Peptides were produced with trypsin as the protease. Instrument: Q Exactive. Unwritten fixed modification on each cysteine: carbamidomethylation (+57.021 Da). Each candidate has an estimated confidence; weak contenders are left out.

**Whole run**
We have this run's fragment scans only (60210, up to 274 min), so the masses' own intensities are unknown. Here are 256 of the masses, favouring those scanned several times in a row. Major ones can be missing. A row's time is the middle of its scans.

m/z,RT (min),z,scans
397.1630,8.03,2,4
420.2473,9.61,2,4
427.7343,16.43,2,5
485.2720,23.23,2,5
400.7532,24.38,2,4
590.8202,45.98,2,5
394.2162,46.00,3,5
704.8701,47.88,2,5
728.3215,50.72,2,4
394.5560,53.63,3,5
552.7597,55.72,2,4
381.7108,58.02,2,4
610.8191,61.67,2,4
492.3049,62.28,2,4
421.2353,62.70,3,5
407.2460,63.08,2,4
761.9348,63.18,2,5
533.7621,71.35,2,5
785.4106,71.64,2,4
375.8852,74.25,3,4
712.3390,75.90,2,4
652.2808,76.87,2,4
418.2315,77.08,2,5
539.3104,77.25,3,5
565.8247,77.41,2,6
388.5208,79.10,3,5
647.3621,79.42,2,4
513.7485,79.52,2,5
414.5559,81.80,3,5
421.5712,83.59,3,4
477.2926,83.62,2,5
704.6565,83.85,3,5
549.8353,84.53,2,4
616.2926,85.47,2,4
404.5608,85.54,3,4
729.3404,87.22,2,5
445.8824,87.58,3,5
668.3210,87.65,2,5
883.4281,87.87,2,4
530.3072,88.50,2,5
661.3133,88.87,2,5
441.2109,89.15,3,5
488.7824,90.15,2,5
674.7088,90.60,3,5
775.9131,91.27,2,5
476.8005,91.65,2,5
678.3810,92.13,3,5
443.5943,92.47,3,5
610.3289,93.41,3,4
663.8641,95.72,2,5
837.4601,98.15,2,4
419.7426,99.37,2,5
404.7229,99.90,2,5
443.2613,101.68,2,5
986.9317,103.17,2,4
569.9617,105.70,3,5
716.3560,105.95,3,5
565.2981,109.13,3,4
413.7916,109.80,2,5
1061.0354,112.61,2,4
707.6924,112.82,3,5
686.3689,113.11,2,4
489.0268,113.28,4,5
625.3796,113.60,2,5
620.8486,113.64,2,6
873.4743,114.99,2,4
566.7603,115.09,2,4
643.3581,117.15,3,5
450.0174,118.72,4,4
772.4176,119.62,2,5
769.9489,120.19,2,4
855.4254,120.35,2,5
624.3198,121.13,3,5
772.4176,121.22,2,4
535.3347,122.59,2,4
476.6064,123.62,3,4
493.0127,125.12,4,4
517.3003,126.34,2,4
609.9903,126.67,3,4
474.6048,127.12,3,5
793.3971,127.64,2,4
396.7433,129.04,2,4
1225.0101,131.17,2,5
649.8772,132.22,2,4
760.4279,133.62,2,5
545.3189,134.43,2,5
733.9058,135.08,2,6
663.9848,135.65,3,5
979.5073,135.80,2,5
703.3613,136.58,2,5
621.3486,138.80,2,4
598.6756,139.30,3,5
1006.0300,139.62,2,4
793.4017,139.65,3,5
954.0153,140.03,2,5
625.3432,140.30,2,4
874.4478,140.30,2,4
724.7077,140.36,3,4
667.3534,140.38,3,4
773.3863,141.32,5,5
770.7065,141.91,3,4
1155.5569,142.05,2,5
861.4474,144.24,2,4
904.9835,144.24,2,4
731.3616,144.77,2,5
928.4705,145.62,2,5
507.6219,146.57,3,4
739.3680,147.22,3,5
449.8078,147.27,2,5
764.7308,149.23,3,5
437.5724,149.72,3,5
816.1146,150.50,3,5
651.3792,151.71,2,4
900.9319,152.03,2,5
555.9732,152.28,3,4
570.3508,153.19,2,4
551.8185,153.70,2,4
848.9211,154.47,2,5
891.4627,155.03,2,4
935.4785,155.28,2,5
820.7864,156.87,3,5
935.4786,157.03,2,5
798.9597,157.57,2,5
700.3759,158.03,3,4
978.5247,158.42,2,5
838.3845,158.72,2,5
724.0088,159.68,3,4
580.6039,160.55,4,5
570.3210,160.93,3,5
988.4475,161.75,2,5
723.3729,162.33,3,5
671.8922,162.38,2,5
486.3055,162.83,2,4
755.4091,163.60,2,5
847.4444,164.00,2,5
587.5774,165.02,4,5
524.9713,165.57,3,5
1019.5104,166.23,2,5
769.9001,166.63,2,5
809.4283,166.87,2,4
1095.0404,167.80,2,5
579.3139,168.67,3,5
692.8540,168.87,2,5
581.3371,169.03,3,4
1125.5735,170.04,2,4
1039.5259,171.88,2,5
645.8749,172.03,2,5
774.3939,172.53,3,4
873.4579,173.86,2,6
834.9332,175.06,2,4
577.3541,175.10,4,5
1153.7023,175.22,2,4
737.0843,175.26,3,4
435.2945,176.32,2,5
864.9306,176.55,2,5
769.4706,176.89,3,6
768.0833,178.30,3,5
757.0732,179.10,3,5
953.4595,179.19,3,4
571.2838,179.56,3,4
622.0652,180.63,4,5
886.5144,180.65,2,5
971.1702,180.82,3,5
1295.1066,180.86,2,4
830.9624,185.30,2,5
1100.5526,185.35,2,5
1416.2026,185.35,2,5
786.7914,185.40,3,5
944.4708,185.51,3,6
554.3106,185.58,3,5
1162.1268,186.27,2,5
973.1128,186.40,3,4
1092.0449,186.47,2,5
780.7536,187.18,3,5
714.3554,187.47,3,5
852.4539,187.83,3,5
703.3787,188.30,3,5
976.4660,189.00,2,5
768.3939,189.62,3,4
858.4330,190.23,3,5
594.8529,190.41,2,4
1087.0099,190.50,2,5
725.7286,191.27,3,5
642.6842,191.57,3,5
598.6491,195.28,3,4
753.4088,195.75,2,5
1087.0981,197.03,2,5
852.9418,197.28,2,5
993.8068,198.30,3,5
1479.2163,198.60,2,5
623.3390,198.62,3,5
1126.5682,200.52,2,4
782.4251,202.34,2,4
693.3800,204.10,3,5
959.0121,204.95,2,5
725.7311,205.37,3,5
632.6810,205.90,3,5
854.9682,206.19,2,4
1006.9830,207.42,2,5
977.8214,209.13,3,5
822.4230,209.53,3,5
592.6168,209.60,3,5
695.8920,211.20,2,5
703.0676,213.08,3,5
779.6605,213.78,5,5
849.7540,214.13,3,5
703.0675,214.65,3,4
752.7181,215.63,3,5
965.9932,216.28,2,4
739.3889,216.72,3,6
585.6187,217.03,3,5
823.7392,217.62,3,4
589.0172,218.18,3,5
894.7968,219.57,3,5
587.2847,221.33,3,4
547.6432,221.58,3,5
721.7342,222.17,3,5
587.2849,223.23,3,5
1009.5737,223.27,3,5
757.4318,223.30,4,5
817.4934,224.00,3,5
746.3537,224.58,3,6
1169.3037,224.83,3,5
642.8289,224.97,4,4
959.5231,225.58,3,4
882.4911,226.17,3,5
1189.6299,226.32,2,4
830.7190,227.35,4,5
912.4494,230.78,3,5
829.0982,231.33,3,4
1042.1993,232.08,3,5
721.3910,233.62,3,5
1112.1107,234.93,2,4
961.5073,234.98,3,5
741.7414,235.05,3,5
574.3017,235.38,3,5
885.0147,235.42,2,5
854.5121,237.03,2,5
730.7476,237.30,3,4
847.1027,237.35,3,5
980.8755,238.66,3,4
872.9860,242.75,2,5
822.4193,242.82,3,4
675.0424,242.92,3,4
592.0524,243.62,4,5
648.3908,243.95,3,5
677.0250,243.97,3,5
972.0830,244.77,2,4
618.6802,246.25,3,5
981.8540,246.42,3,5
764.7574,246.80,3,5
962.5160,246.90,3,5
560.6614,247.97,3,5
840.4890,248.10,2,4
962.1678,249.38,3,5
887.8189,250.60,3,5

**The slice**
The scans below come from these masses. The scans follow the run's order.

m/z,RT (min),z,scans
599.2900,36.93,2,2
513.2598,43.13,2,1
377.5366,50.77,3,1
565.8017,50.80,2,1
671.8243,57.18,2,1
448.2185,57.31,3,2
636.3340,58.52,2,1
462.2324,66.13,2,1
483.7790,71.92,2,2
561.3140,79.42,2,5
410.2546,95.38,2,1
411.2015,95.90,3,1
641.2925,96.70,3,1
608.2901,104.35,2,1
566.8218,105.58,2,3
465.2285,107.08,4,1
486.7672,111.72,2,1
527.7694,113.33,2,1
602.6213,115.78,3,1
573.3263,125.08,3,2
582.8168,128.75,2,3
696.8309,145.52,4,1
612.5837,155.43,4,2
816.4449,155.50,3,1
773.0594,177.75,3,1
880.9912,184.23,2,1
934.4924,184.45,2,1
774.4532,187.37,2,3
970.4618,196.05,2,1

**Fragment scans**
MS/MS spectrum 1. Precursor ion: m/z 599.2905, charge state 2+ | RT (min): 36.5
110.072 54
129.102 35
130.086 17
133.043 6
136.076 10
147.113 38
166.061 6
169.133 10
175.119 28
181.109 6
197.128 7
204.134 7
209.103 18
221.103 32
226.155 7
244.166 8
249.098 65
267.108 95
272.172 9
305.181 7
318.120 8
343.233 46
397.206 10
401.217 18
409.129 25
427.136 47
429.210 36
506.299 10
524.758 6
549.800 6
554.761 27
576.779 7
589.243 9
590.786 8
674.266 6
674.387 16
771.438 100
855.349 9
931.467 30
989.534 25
What each peak is: 110.072 is H immonium, 129.102 is y1-H2O, 130.086 is y1-NH3, 133.043 is C(cam) immonium, 136.076 is Y immonium, 147.113 is y1, 169.133 is int(PV-CO), 197.128 is int(PV), 249.098 is b2-H2O, 267.108 is b2, 343.233 is y3, 409.129 is b3-H2O, 427.136 is b3, 429.210 is int(PPAY), 506.299 is y4, 674.266 is b6-H2O, 674.387 is y6, 771.438 is y7, 855.349 is b7, 931.467 is y8
Candidates:
#1 EHCPPAYPVK 99%

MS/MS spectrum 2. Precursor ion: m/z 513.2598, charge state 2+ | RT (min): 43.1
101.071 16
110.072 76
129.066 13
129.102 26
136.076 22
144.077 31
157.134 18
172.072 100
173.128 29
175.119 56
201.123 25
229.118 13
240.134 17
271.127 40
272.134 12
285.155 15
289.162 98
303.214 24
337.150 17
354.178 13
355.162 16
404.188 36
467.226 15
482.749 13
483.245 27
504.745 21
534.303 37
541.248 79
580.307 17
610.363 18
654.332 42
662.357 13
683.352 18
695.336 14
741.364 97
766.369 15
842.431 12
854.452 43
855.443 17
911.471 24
What each peak is: 101.071 is Q immonium, 110.072 is H immonium, 144.077 is a1, 172.072 is b1, 173.128 is int(LS-CO), 175.119 is y1, 201.123 is int(LS), 271.127 is y4++, 272.134 is y2-NH3, 285.155 is b2, 289.162 is y2, 354.178 is b3-H2O, 355.162 is b3-NH3, 404.188 is y3, 504.745 is parent-NH3++, 541.248 is y4, 654.332 is y5, 741.364 is y6, 854.452 is y7
Candidates:
#1 [Carbamyl]-QLSIHDNR 90%

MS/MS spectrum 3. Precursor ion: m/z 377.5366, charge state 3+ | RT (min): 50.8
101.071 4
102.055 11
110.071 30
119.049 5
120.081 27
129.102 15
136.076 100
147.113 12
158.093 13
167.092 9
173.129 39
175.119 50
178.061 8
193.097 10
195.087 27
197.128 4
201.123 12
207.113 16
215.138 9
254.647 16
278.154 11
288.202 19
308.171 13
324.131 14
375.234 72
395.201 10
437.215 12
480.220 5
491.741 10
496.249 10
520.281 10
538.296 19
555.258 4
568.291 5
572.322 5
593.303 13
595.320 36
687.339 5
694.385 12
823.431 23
What each peak is: 102.055 is E immonium, 110.071 is H immonium, 136.076 is Y immonium, 158.093 is y1-NH3, 167.092 is int(GH-CO), 173.129 is int(SI-CO), 175.119 is y1, 195.087 is int(GH), 201.123 is int(SI), 288.202 is y2, 308.171 is b3, 324.131 is int(GHE), 375.234 is y3, 437.215 is b4, 538.296 is y4, 593.303 is b6, 595.320 is y5, 694.385 is y6, 823.431 is y7
Candidates:
#1 LGHEVGYSIR 99%

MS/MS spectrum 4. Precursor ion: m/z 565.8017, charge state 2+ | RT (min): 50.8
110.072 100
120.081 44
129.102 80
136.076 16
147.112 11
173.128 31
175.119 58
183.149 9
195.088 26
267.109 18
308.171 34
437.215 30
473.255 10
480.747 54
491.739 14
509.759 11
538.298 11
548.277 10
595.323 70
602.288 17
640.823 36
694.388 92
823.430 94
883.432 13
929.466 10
Same neutral mass as scan 3, in a different charge state and at about the same time. Shared peaks include scan 3's b3, b4, y1, y4, y5, y6 and y7.
What each peak is: 110.072 is H immonium, 136.076 is Y immonium, 175.119 is y1, 195.088 is int(GH), 267.109 is int(HE), 308.171 is b3, 437.215 is b4, 480.747 is y8++, 538.298 is y4, 595.323 is y5, 694.388 is y6, 823.430 is y7
Candidates:
#1 LGHEVGYSIR 99%

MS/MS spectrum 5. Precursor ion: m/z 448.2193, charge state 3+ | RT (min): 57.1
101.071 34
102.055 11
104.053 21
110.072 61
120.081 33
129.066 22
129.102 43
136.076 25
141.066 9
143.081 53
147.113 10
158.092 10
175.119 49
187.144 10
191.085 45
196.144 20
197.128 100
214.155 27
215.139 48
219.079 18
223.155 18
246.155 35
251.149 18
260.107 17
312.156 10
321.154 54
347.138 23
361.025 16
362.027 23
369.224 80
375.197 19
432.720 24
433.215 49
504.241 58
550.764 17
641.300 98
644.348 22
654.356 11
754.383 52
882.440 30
What each peak is: 101.071 is Q immonium, 102.055 is a1, 104.053 is M immonium, 110.072 is H immonium, 158.092 is y1-NH3, 175.119 is y1, 191.085 is int(SM-CO), 215.139 is a2, 219.079 is int(SM), 223.155 is int(IH-CO), 246.155 is y2, 251.149 is int(IH), 260.107 is int(MQ), 312.156 is b3-H2O, 321.154 is y5++, 347.138 is int(SMQ), 375.197 is y3, 432.720 is y7-H2O++, 433.215 is y7-NH3++, 504.241 is y4, 550.764 is y9++, 641.300 is y5, 754.383 is y6, 882.440 is y7
Candidates:
#1 ELSMQIHEEAR 99%

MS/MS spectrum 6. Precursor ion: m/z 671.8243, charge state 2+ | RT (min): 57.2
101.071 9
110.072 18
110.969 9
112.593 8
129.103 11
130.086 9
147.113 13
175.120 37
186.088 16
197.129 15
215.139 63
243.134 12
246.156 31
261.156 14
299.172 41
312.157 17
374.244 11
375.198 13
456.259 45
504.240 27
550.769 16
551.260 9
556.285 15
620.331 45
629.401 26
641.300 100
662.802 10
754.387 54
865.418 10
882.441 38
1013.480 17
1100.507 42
Same neutral mass as scan 5, at another charge and at about the same time. Recurring here: scan 5's y1, y2, y3, y4, y5, y6, y7 and y9++.
What each peak is: 101.071 is Q immonium, 110.072 is H immonium, 175.120 is y1, 215.139 is a2, 243.134 is b2, 246.156 is y2, 312.157 is b3-H2O, 375.198 is y3, 504.240 is y4, 550.769 is y9++, 641.300 is y5, 754.387 is y6, 865.418 is y7-NH3, 882.441 is y7, 1013.480 is y8, 1100.507 is y9
Candidates:
#1 ELSMQIHEEAR 99%

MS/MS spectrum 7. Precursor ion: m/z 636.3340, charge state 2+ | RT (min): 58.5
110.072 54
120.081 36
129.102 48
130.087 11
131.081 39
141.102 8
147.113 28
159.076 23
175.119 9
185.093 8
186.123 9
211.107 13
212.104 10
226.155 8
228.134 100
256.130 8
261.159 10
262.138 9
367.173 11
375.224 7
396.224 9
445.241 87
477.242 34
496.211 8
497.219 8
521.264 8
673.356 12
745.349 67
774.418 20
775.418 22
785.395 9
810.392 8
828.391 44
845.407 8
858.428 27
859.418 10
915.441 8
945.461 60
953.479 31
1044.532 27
What each peak is: 129.102 is y1-H2O, 130.087 is y1-NH3, 147.113 is y1, 211.107 is b2-NH3, 212.104 is int(PN), 228.134 is b2, 396.224 is b4-H2O, 445.241 is y4, 745.349 is y7, 810.392 is b8-NH3, 858.428 is y8, 945.461 is y9, 1044.532 is y10
Candidates:
#1 INVSIGQDPNSK 99%

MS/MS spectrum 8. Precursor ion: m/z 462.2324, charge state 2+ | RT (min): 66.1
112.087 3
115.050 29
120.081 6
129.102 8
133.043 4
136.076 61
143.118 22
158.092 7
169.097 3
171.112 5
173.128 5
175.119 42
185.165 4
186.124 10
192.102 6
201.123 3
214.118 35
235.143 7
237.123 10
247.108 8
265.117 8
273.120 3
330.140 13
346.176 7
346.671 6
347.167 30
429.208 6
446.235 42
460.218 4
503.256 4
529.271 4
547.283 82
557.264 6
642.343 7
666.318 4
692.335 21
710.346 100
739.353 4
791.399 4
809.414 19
What each peak is: 112.087 is R-NH3 immonium, 129.102 is y1-H2O, 136.076 is Y immonium, 186.124 is a2, 214.118 is b2, 346.671 is y5-H2O++, 347.167 is y5-NH3++, 529.271 is y4-H2O, 547.283 is y4, 692.335 is y5-H2O, 710.346 is y5, 791.399 is y6-H2O, 809.414 is y6
Candidates:
#1 NVYDREK 50%

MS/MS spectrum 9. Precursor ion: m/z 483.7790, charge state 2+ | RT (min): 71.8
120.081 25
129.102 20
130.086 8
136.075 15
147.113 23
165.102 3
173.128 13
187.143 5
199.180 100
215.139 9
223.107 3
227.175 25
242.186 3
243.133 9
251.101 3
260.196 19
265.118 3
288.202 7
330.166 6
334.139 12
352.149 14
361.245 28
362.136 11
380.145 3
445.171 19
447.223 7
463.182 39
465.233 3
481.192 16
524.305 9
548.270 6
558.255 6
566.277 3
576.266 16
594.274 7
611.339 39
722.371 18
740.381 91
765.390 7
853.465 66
What each peak is: 129.102 is y1-H2O, 130.086 is y1-NH3, 136.075 is Y immonium, 147.113 is y1, 187.143 is int(TI-CO), 199.180 is a2, 215.139 is int(TI), 223.107 is int(SY-CO), 227.175 is b2, 242.186 is y2-H2O, 243.133 is int(LE), 251.101 is int(SY), 260.196 is y2, 265.118 is int(YT), 330.166 is int(LES), 334.139 is int(SYT-H2O), 352.149 is int(SYT), 361.245 is y3, 362.136 is int(ESY-H2O), 380.145 is int(ESY), 465.233 is int(SYTI), 481.192 is int(ESYT), 524.305 is y4, 611.339 is y5, 722.371 is y6-H2O, 740.381 is y6, 853.465 is y7
Candidates:
#1 ILESYTIK 99%

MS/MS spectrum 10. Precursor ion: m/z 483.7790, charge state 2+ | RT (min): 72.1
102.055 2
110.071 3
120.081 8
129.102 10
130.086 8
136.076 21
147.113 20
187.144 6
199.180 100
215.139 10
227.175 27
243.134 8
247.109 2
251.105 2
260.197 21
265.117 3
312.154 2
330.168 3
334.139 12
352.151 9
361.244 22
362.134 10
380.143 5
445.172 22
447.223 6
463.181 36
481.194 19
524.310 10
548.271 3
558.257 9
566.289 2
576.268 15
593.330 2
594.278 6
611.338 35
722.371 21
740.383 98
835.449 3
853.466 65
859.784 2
The same precursor as scan 9 and at about the same time. Recurring here: scan 9's b2, y1, y2, y3, y4, y5, y6 and y7.
What each peak is: 102.055 is E immonium, 129.102 is y1-H2O, 130.086 is y1-NH3, 136.076 is Y immonium, 147.113 is y1, 187.144 is int(TI-CO), 199.180 is a2, 215.139 is int(TI), 227.175 is b2, 243.134 is int(LE), 247.109 is int(YT-H2O), 251.105 is int(SY), 260.197 is y2, 265.117 is int(YT), 312.154 is int(LES-H2O), 330.168 is int(LES), 334.139 is int(SYT-H2O), 352.151 is int(SYT), 361.244 is y3, 362.134 is int(ESY-H2O), 380.143 is int(ESY), 481.194 is int(ESYT), 524.310 is y4, 593.330 is y5-H2O, 611.338 is y5, 722.371 is y6-H2O, 740.383 is y6, 835.449 is y7-H2O, 853.466 is y7
Candidates:
#1 ILESYTIK 99%

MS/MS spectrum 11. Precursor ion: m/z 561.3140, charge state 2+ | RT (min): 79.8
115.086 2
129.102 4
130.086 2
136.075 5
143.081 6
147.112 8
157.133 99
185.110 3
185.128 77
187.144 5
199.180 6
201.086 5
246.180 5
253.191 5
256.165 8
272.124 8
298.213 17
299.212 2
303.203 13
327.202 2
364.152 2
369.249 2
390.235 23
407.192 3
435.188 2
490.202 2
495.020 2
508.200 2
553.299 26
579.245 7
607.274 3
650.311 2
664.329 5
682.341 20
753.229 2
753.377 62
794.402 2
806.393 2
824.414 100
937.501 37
What each peak is: 115.086 is int(AA-CO), 129.102 is y1-H2O, 130.086 is y1-NH3, 136.075 is Y immonium, 143.081 is int(AA), 147.112 is y1, 157.133 is a2, 185.128 is b2, 201.086 is int(AE), 246.180 is y2, 256.165 is int(IAA), 272.124 is int(AAE), 298.213 is b3, 303.203 is y3, 364.152 is int(AEY), 369.249 is b4, 390.235 is y4, 407.192 is int(YSGV), 435.188 is int(AAEY), 553.299 is y5, 664.329 is y6-H2O, 682.341 is y6, 753.377 is y7, 824.414 is y8, 937.501 is y9
Candidates:
#1 ALIAAEYSGVK 99%

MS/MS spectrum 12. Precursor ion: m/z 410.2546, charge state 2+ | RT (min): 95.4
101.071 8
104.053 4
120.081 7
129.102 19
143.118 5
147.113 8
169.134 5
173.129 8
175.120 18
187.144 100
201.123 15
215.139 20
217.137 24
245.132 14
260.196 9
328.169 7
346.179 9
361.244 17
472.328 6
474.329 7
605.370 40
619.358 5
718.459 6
What each peak is: 104.053 is M immonium, 129.102 is y1-H2O, 147.113 is y1, 187.144 is a2, 215.139 is b2, 217.137 is int(LM-CO), 245.132 is int(LM), 260.196 is y2, 328.169 is b3-H2O, 346.179 is b3, 361.244 is y3, 474.329 is y4, 605.370 is y5, 718.459 is y6
Candidates:
#1 TLMLTIK 99%

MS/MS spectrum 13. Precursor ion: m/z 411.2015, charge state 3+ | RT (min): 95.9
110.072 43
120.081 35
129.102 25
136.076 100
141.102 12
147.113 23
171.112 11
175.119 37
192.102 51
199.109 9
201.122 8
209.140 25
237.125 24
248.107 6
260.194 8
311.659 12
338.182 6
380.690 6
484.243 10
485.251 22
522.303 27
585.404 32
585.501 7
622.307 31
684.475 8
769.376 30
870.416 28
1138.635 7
What each peak is: 110.072 is H immonium, 120.081 is F immonium, 136.076 is Y immonium, 171.112 is int(TP-CO), 175.119 is y1, 199.109 is int(TP), 237.125 is a2, 311.659 is y4++, 338.182 is y2, 484.243 is y7++, 485.251 is y3, 622.307 is y4, 769.376 is y5, 870.416 is y6
Candidates:
#1 YTPTFHFYR 99%

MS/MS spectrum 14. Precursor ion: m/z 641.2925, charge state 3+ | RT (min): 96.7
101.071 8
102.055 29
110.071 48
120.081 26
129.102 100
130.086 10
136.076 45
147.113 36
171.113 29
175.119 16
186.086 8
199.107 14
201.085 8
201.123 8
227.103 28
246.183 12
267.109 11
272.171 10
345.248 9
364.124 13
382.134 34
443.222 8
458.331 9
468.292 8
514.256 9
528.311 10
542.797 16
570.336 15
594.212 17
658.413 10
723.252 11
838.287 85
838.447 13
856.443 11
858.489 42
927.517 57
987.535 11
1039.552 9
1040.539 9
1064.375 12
What each peak is: -
Candidates: unidentified

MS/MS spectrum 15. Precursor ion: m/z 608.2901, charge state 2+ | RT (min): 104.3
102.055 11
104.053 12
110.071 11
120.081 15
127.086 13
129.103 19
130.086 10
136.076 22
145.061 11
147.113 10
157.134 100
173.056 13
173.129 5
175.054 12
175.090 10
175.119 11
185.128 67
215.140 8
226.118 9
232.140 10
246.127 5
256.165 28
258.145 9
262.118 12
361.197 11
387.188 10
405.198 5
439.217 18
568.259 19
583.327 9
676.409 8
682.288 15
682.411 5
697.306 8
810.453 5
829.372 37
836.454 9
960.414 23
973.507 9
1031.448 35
What each peak is: 102.055 is E immonium, 104.053 is M immonium, 120.081 is F immonium, 129.103 is y1-H2O, 130.086 is y1-NH3, 136.076 is Y immonium, 147.113 is y1, 157.134 is a2, 185.128 is b2, 256.165 is b3, 258.145 is y2-H2O, 262.118 is int(FN), 387.188 is y3-H2O, 405.198 is y3, 568.259 is y4, 829.372 is y6, 960.414 is y7, 1031.448 is y8
Candidates:
#1 ALAMFNYEEK 99%

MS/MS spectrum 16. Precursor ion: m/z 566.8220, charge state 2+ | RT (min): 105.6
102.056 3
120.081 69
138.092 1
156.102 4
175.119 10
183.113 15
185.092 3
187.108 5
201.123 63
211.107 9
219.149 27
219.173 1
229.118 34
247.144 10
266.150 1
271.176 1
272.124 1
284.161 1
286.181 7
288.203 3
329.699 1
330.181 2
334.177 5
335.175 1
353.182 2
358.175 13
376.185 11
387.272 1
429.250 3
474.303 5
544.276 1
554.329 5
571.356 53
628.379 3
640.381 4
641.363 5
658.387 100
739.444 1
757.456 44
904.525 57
What each peak is: 102.056 is a1, 120.081 is F immonium, 175.119 is y1, 185.092 is int(SP), 187.108 is int(VS), 201.123 is a2, 211.107 is b2-H2O, 219.149 is int(VF-CO), 229.118 is b2, 247.144 is int(VF), 266.150 is int(VSP-H2O), 271.176 is y2-NH3, 272.124 is int(SPS), 284.161 is int(VSP), 286.181 is y5++, 288.203 is y2, 329.699 is y6++, 334.177 is int(FVS), 358.175 is b3-H2O, 376.185 is b3, 387.272 is y3, 474.303 is y4, 544.276 is b5-H2O, 554.329 is y5-NH3, 571.356 is y5, 640.381 is y6-H2O, 641.363 is y6-NH3, 658.387 is y6, 739.444 is y7-H2O, 757.456 is y7, 904.525 is y8
Candidates:
#1 EVFVSPSVLR 99%

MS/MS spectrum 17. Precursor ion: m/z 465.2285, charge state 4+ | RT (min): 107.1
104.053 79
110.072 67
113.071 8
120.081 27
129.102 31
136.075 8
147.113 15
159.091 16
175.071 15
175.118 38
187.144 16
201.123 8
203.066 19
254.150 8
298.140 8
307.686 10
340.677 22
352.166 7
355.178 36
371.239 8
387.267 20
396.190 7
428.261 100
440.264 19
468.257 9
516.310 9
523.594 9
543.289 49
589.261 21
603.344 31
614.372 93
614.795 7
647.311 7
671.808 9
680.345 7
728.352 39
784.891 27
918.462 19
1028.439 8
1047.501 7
What each peak is: 104.053 is M immonium, 110.072 is H immonium, 120.081 is F immonium, 175.118 is y1, 254.150 is int(GPV), 340.677 is y6++, 371.239 is y3, 396.190 is y7-H2O++, 428.261 is y4, 523.594 is y13+++, 543.289 is y5, 671.808 is y11++, 680.345 is y6, 728.352 is y12++, 784.891 is y13++
Candidates:
#1 MGTLLDRFDEHDGPVR 99%

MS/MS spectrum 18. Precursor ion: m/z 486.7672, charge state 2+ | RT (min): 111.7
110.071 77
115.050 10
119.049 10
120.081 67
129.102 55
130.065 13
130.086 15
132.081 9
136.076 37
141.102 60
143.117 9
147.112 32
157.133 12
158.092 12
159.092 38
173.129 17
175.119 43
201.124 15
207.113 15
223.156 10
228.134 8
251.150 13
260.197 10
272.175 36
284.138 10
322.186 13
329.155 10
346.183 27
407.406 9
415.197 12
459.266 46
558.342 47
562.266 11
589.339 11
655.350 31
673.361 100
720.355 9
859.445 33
What each peak is: 115.050 is int(GG), 158.092 is y1-NH3, 159.092 is W immonium, 175.119 is y1, 228.134 is int(IGG), 272.175 is a2, 329.155 is y4-NH3, 346.183 is y4, 415.197 is b3, 459.266 is y5, 655.350 is y7-H2O, 673.361 is y7, 859.445 is y8
Candidates:
#1 IWDVIGGGR 99%

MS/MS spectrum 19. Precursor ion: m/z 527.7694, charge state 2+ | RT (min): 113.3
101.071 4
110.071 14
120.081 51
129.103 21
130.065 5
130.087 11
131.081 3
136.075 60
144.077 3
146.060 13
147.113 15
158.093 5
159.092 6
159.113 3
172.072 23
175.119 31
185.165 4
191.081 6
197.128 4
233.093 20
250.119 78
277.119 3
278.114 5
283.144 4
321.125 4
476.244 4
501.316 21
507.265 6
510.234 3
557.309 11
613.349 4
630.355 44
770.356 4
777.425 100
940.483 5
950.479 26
What each peak is: 120.081 is F immonium, 136.075 is Y immonium, 158.093 is y1-NH3, 175.119 is y1, 250.119 is a2, 277.119 is int(FE), 278.114 is b2, 501.316 is y4, 630.355 is y5, 777.425 is y6, 940.483 is y7
Candidates:
#1 NYFENLVR 90%

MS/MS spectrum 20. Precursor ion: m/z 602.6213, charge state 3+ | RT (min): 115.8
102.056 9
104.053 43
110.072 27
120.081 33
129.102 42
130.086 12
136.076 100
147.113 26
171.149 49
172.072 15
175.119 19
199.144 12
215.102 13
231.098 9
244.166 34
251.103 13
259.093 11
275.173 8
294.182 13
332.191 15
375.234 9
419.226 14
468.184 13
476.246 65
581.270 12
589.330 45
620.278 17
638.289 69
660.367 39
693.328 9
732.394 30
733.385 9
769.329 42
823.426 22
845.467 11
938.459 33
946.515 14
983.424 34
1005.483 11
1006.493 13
What each peak is: 104.053 is M immonium, 110.072 is H immonium, 129.102 is y1-H2O, 130.086 is y1-NH3, 136.076 is Y immonium, 147.113 is y1, 172.072 is int(GGG), 215.102 is int(VD), 419.226 is int(YALA), 468.184 is b5, 476.246 is y6, 581.270 is b6, 589.330 is y7, 620.278 is b7-H2O, 638.289 is b7, 660.367 is y8, 769.329 is b8, 823.426 is y9, 938.459 is y10, 983.424 is b10
Candidates:
#1 H[Oxidation]AADGLGMVDYALASGGGK 99%

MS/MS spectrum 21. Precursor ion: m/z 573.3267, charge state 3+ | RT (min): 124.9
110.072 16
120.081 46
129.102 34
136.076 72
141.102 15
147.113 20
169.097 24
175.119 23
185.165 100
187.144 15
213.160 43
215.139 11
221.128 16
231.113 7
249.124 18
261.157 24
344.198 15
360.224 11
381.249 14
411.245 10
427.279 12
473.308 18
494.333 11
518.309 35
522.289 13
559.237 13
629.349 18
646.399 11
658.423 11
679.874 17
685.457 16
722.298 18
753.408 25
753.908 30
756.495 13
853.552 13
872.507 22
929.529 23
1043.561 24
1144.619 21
What each peak is: 120.081 is F immonium, 175.119 is y1, 185.165 is a2, 187.144 is int(TL-CO), 213.160 is b2, 215.139 is int(TL), 221.128 is int(FT-CO), 231.113 is int(FT-H2O), 249.124 is int(FT), 344.198 is int(PFV), 360.224 is b3, 518.309 is y4, 522.289 is y9++, 629.349 is y11++, 646.399 is y5, 679.874 is y12++, 753.408 is y13++, 753.908 is y13++ iso1, 872.507 is y7, 929.529 is y8, 1043.561 is y9, 1144.619 is y10
Candidates:
#1 VIFTLTNGPEKPFVR 99%

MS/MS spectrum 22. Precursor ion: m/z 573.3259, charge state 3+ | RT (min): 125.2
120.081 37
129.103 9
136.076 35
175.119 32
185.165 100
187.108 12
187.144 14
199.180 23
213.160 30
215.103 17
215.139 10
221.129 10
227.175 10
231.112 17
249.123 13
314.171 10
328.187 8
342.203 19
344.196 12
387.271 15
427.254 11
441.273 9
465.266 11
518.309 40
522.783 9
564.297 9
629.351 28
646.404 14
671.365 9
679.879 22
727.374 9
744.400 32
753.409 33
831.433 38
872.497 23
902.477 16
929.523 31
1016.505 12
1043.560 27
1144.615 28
Same precursor as scan 21 and at about the same time. The peaks in common include scan 21's y5, y7, y8, y9, y10, y11++, y12++ and y13++.
What each peak is: 120.081 is F immonium, 175.119 is y1, 185.165 is a2, 187.144 is int(TL-CO), 213.160 is b2, 215.139 is int(TL), 221.129 is int(FT-CO), 231.112 is int(FT-H2O), 249.123 is int(FT), 344.196 is int(PFV), 465.266 is y8++, 518.309 is y4, 564.297 is y10-NH3++, 629.351 is y11++, 646.404 is y5, 671.365 is y12-NH3++, 679.879 is y12++, 744.400 is y13-H2O++, 753.409 is y13++, 872.497 is y7, 929.523 is y8, 1043.560 is y9, 1144.615 is y10
Candidates:
#1 VIFTLTNGPEKPFVR 99%

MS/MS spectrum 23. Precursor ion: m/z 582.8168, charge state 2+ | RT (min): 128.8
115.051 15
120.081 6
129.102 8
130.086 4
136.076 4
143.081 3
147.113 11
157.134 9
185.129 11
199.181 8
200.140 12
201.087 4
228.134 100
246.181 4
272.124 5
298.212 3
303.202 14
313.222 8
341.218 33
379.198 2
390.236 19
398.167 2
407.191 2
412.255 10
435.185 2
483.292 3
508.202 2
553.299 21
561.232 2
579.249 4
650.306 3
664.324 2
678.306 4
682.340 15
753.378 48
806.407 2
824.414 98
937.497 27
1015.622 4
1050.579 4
Against scan 11, the neutral mass is about 43.01 Da heavier. Recurring here: that scan's y2, y3, y4, y5, y6, y7, y8 and y9. Moved by the same mass: scan 11's b2 to 228.134, b3 to 341.218, b4 to 412.255.
What each peak is: 115.051 is b1, 129.102 is y1-H2O, 130.086 is y1-NH3, 136.076 is Y immonium, 143.081 is int(AA), 147.113 is y1, 157.134 is int(IA-CO), 185.129 is int(IA), 200.140 is a2, 201.087 is int(AE), 228.134 is b2, 246.181 is y2, 272.124 is int(AAE), 298.212 is int(LIA), 303.202 is y3, 313.222 is a3, 341.218 is b3, 390.236 is y4, 407.191 is int(YSGV), 412.255 is b4, 435.185 is int(AAEY), 483.292 is b5, 553.299 is y5, 664.324 is y6-H2O, 682.340 is y6, 753.378 is y7, 806.407 is y8-H2O, 824.414 is y8, 937.497 is y9, 1050.579 is y10
Candidates:
#1 [Carbamyl]-ALIAAEYSGVK 90%

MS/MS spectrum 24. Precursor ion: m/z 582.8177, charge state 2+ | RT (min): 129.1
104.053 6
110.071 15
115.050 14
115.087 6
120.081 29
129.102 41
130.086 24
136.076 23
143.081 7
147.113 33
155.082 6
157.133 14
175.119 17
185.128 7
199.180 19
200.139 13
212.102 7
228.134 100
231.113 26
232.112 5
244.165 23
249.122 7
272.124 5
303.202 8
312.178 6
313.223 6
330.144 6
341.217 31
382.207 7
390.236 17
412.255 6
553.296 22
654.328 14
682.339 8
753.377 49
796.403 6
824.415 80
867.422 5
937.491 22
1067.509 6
Same precursor as scan 23 and at about the same time. The peaks in common include that scan's y1, y3, y4, y5, y6, y7, y8 and y9.
What each peak is: 115.050 is b1, 115.087 is int(AA-CO), 129.102 is y1-H2O, 130.086 is y1-NH3, 136.076 is Y immonium, 143.081 is int(AA), 147.113 is y1, 157.133 is int(IA-CO), 185.128 is int(IA), 200.139 is a2, 228.134 is b2, 272.124 is int(AAE), 303.202 is y3, 313.223 is a3, 341.217 is b3, 390.236 is y4, 412.255 is b4, 553.296 is y5, 682.339 is y6, 753.377 is y7, 824.415 is y8, 937.491 is y9
Candidates:
#1 [Carbamyl]-ALIAAEYSGVK 85%

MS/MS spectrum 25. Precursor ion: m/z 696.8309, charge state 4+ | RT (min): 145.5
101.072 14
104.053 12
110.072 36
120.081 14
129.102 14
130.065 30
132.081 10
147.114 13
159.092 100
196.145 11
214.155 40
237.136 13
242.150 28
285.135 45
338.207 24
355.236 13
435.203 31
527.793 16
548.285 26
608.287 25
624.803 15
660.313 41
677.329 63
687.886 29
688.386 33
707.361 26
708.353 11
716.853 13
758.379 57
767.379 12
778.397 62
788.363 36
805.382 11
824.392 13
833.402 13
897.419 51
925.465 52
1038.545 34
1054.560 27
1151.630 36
What each peak is: 101.072 is Q immonium, 104.053 is M immonium, 110.072 is H immonium, 120.081 is F immonium, 129.102 is y1-H2O, 147.114 is y1, 159.092 is W immonium, 214.155 is int(QL-CO), 242.150 is int(QL), 285.135 is b2, 435.203 is y3, 548.285 is y4, 624.803 is b11++, 660.313 is b12++, 677.329 is y5, 708.353 is b13-NH3++, 716.853 is b13++, 758.379 is b14-H2O++, 767.379 is b14++, 788.363 is y6-NH3, 805.382 is y6, 824.392 is b15-NH3++, 897.419 is b16++
Candidates:
#1 FHQQNTGGQLHALTMEWQELCQK 99%

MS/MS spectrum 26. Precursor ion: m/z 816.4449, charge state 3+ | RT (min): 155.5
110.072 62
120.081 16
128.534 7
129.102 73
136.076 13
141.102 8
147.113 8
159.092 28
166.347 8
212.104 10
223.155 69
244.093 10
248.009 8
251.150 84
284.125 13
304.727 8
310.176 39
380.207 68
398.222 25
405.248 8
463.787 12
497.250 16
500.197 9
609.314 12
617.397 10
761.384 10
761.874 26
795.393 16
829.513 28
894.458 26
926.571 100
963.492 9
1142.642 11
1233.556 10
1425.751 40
What each peak is: 110.072 is H immonium, 120.081 is F immonium, 129.102 is y1-H2O, 136.076 is Y immonium, 147.113 is y1, 159.092 is W immonium, 212.104 is int(PN), 223.155 is a2, 251.150 is b2, 284.125 is int(PAD), 310.176 is y2, 380.207 is b3-H2O, 398.222 is b3, 405.248 is int(PPPL), 463.787 is y8++, 497.250 is int(PNWV), 500.197 is int(PADSE), 609.314 is b5, 617.397 is int(PPPLLV), 761.384 is b13++, 795.393 is b6, 829.513 is y7, 894.458 is b7, 926.571 is y8, 963.492 is b17++, 1142.642 is y10, 1425.751 is y13
Candidates:
#1 HLFPNWVKPADSEPPPLLVYK 99%

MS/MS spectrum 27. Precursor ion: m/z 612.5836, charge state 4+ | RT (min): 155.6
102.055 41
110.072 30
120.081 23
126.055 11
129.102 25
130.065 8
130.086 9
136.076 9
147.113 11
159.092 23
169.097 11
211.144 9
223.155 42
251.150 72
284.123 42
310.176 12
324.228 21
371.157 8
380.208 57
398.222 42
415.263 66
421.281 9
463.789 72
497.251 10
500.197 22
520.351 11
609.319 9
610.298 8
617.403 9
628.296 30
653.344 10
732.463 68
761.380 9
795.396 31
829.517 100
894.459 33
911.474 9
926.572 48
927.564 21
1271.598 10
The same neutral mass as scan 26, at another charge and at about the same time. The peaks in common include scan 26's b6, b7, b13++, y1, y2, y7, y8 and y8++.
What each peak is: 102.055 is E immonium, 110.072 is H immonium, 120.081 is F immonium, 129.102 is y1-H2O, 130.086 is y1-NH3, 136.076 is Y immonium, 147.113 is y1, 159.092 is W immonium, 169.097 is int(PA), 211.144 is int(PL), 223.155 is a2, 251.150 is b2, 284.123 is int(PAD), 310.176 is y2, 324.228 is int(PLL), 371.157 is int(PADS), 380.208 is b3-H2O, 398.222 is b3, 415.263 is y7++, 421.281 is int(PPLL), 463.789 is y8++, 497.251 is int(PNWV), 500.197 is int(PADSE), 520.351 is int(PPLLV), 609.319 is b5, 617.403 is int(PPPLLV), 653.344 is b11++, 732.463 is y6, 761.380 is b13++, 795.396 is b6, 829.517 is y7, 894.459 is b7, 926.572 is y8
Candidates:
#1 HLFPNWVKPADSEPPPLLVYK 99%

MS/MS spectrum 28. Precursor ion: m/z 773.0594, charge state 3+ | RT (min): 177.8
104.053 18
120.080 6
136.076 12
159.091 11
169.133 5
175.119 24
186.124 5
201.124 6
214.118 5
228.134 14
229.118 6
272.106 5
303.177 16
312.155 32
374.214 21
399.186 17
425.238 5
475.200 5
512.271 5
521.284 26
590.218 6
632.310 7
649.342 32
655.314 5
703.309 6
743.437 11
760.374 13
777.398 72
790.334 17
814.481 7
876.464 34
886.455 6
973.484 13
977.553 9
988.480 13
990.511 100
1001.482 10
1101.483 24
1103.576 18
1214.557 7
What each peak is: 104.053 is M immonium, 120.080 is F immonium, 175.119 is y1, 186.124 is int(NV-CO), 201.124 is int(LS), 214.118 is int(NV), 228.134 is int(IN), 229.118 is int(DL), 272.106 is b3-H2O, 303.177 is y2, 312.155 is int(PVD), 374.214 is y3, 399.186 is int(SPVD), 425.238 is int(PVDL), 475.200 is b5, 521.284 is y4, 590.218 is b6, 632.310 is y5-NH3, 649.342 is y5, 703.309 is b7, 760.374 is y6-NH3, 777.398 is y6, 790.334 is b8, 876.464 is y7, 973.484 is y8-NH3, 990.511 is y8, 1101.483 is b11, 1103.576 is y9, 1214.557 is b12
Candidates:
#1 ASMGQDLSPVDLINVQQFAQR 99%

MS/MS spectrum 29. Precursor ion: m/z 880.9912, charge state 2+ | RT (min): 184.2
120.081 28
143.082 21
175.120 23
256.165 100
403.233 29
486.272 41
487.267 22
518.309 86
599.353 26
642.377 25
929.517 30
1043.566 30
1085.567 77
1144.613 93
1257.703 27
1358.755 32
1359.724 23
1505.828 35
Compared with scan 21, the neutral mass is about 43.01 Da heavier. Shared peaks include that scan's y1, y4, y8, y9 and y10. Moved by the same mass: that scan's b2 to 256.165, b3 to 403.233.
What each peak is: 120.081 is F immonium, 143.082 is b1, 175.120 is y1, 256.165 is b2, 403.233 is b3, 486.272 is b4-H2O, 518.309 is y4, 599.353 is b5-H2O, 929.517 is y8, 1043.566 is y9, 1144.613 is y10, 1257.703 is y11, 1358.755 is y12, 1505.828 is y13
Candidates:
#1 [Carbamyl]-VIFTLTNGPEKPFVR 90%

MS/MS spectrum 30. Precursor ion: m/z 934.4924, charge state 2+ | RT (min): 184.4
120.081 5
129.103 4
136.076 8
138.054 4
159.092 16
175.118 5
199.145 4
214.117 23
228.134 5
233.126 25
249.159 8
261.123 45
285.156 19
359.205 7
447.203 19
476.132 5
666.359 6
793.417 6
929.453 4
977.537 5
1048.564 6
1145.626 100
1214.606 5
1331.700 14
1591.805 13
What each peak is: 136.076 is Y immonium, 159.092 is W immonium, 175.118 is y1, 233.126 is int(PY-CO), 249.159 is a2, 261.123 is int(PY), 359.205 is y3, 447.203 is int(PYW), 666.359 is y12++, 793.417 is y7, 977.537 is y9, 1048.564 is y10, 1145.626 is y11, 1331.700 is y12, 1591.805 is y14
Candidates:
#1 YIPYWPAALYTAVPSR 99%

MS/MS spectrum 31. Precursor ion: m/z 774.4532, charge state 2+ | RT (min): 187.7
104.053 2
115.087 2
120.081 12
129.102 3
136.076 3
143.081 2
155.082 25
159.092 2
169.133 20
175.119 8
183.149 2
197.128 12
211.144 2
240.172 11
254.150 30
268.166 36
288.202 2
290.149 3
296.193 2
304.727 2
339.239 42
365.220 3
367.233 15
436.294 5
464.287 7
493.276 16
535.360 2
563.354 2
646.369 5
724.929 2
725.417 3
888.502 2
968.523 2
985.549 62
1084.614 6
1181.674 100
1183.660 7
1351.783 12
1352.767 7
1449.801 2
What each peak is: 104.053 is M immonium, 155.082 is int(PG), 169.133 is a2, 175.119 is y1, 183.149 is int(LP-CO), 197.128 is b2, 211.144 is int(LP), 254.150 is b3, 268.166 is int(PGL), 288.202 is y2, 339.239 is a4, 365.220 is int(PGLP), 367.233 is b4, 436.294 is a5, 464.287 is b5, 493.276 is y8++, 535.360 is a6, 563.354 is b6, 646.369 is y5, 724.929 is y13++, 888.502 is y7, 968.523 is y8-NH3, 985.549 is y8, 1084.614 is y9, 1181.674 is y10, 1351.783 is y12
Candidates:
#1 VPGLPVPIENMILR 99%

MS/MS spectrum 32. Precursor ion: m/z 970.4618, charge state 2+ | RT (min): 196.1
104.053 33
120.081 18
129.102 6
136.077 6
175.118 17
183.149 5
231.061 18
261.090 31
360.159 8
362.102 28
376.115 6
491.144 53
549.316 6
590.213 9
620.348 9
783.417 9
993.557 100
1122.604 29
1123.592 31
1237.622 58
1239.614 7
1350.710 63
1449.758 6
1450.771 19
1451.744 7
What each peak is: 104.053 is M immonium, 120.081 is F immonium, 136.077 is Y immonium, 175.118 is y1, 231.061 is b2, 261.090 is int(ME), 360.159 is int(MEV), 362.102 is b3, 376.115 is int(DME), 491.144 is b4, 549.316 is y4, 590.213 is b5, 620.348 is y5, 783.417 is y6, 993.557 is y8, 1122.604 is y9, 1237.622 is y10, 1350.710 is y11, 1449.758 is y12
Candidates:
#1 DDMEVLDEPLYANFLR 99%

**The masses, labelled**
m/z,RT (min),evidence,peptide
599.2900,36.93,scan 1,EHCPPAYPVK
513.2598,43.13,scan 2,[Carbamyl]-QLSIHDNR
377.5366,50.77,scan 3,LGHEVGYSIR
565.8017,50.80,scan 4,LGHEVGYSIR
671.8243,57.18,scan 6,ELSMQIHEEAR
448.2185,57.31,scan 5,ELSMQIHEEAR
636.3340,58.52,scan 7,INVSIGQDPNSK
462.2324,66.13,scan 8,NVYDREK (uncertain)
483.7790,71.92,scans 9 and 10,ILESYTIK
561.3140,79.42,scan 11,ALIAAEYSGVK
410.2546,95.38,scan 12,TLMLTIK
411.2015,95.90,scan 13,YTPTFHFYR
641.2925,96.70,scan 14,no label
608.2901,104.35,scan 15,ALAMFNYEEK
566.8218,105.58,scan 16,EVFVSPSVLR
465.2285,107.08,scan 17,MGTLLDRFDEHDGPVR
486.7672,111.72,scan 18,IWDVIGGGR
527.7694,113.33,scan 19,NYFENLVR
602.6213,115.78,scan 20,H[Oxidation]AADGLGMVDYALASGGGK
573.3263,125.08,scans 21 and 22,VIFTLTNGPEKPFVR
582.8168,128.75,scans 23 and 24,[Carbamyl]-ALIAAEYSGVK
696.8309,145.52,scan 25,FHQQNTGGQLHALTMEWQELCQK
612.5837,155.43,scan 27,HLFPNWVKPADSEPPPLLVYK
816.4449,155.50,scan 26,HLFPNWVKPADSEPPPLLVYK
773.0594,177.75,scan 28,ASMGQDLSPVDLINVQQFAQR
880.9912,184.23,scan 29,[Carbamyl]-VIFTLTNGPEKPFVR
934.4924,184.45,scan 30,YIPYWPAALYTAVPSR
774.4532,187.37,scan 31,VPGLPVPIENMILR
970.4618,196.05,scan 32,DDMEVLDEPLYANFLR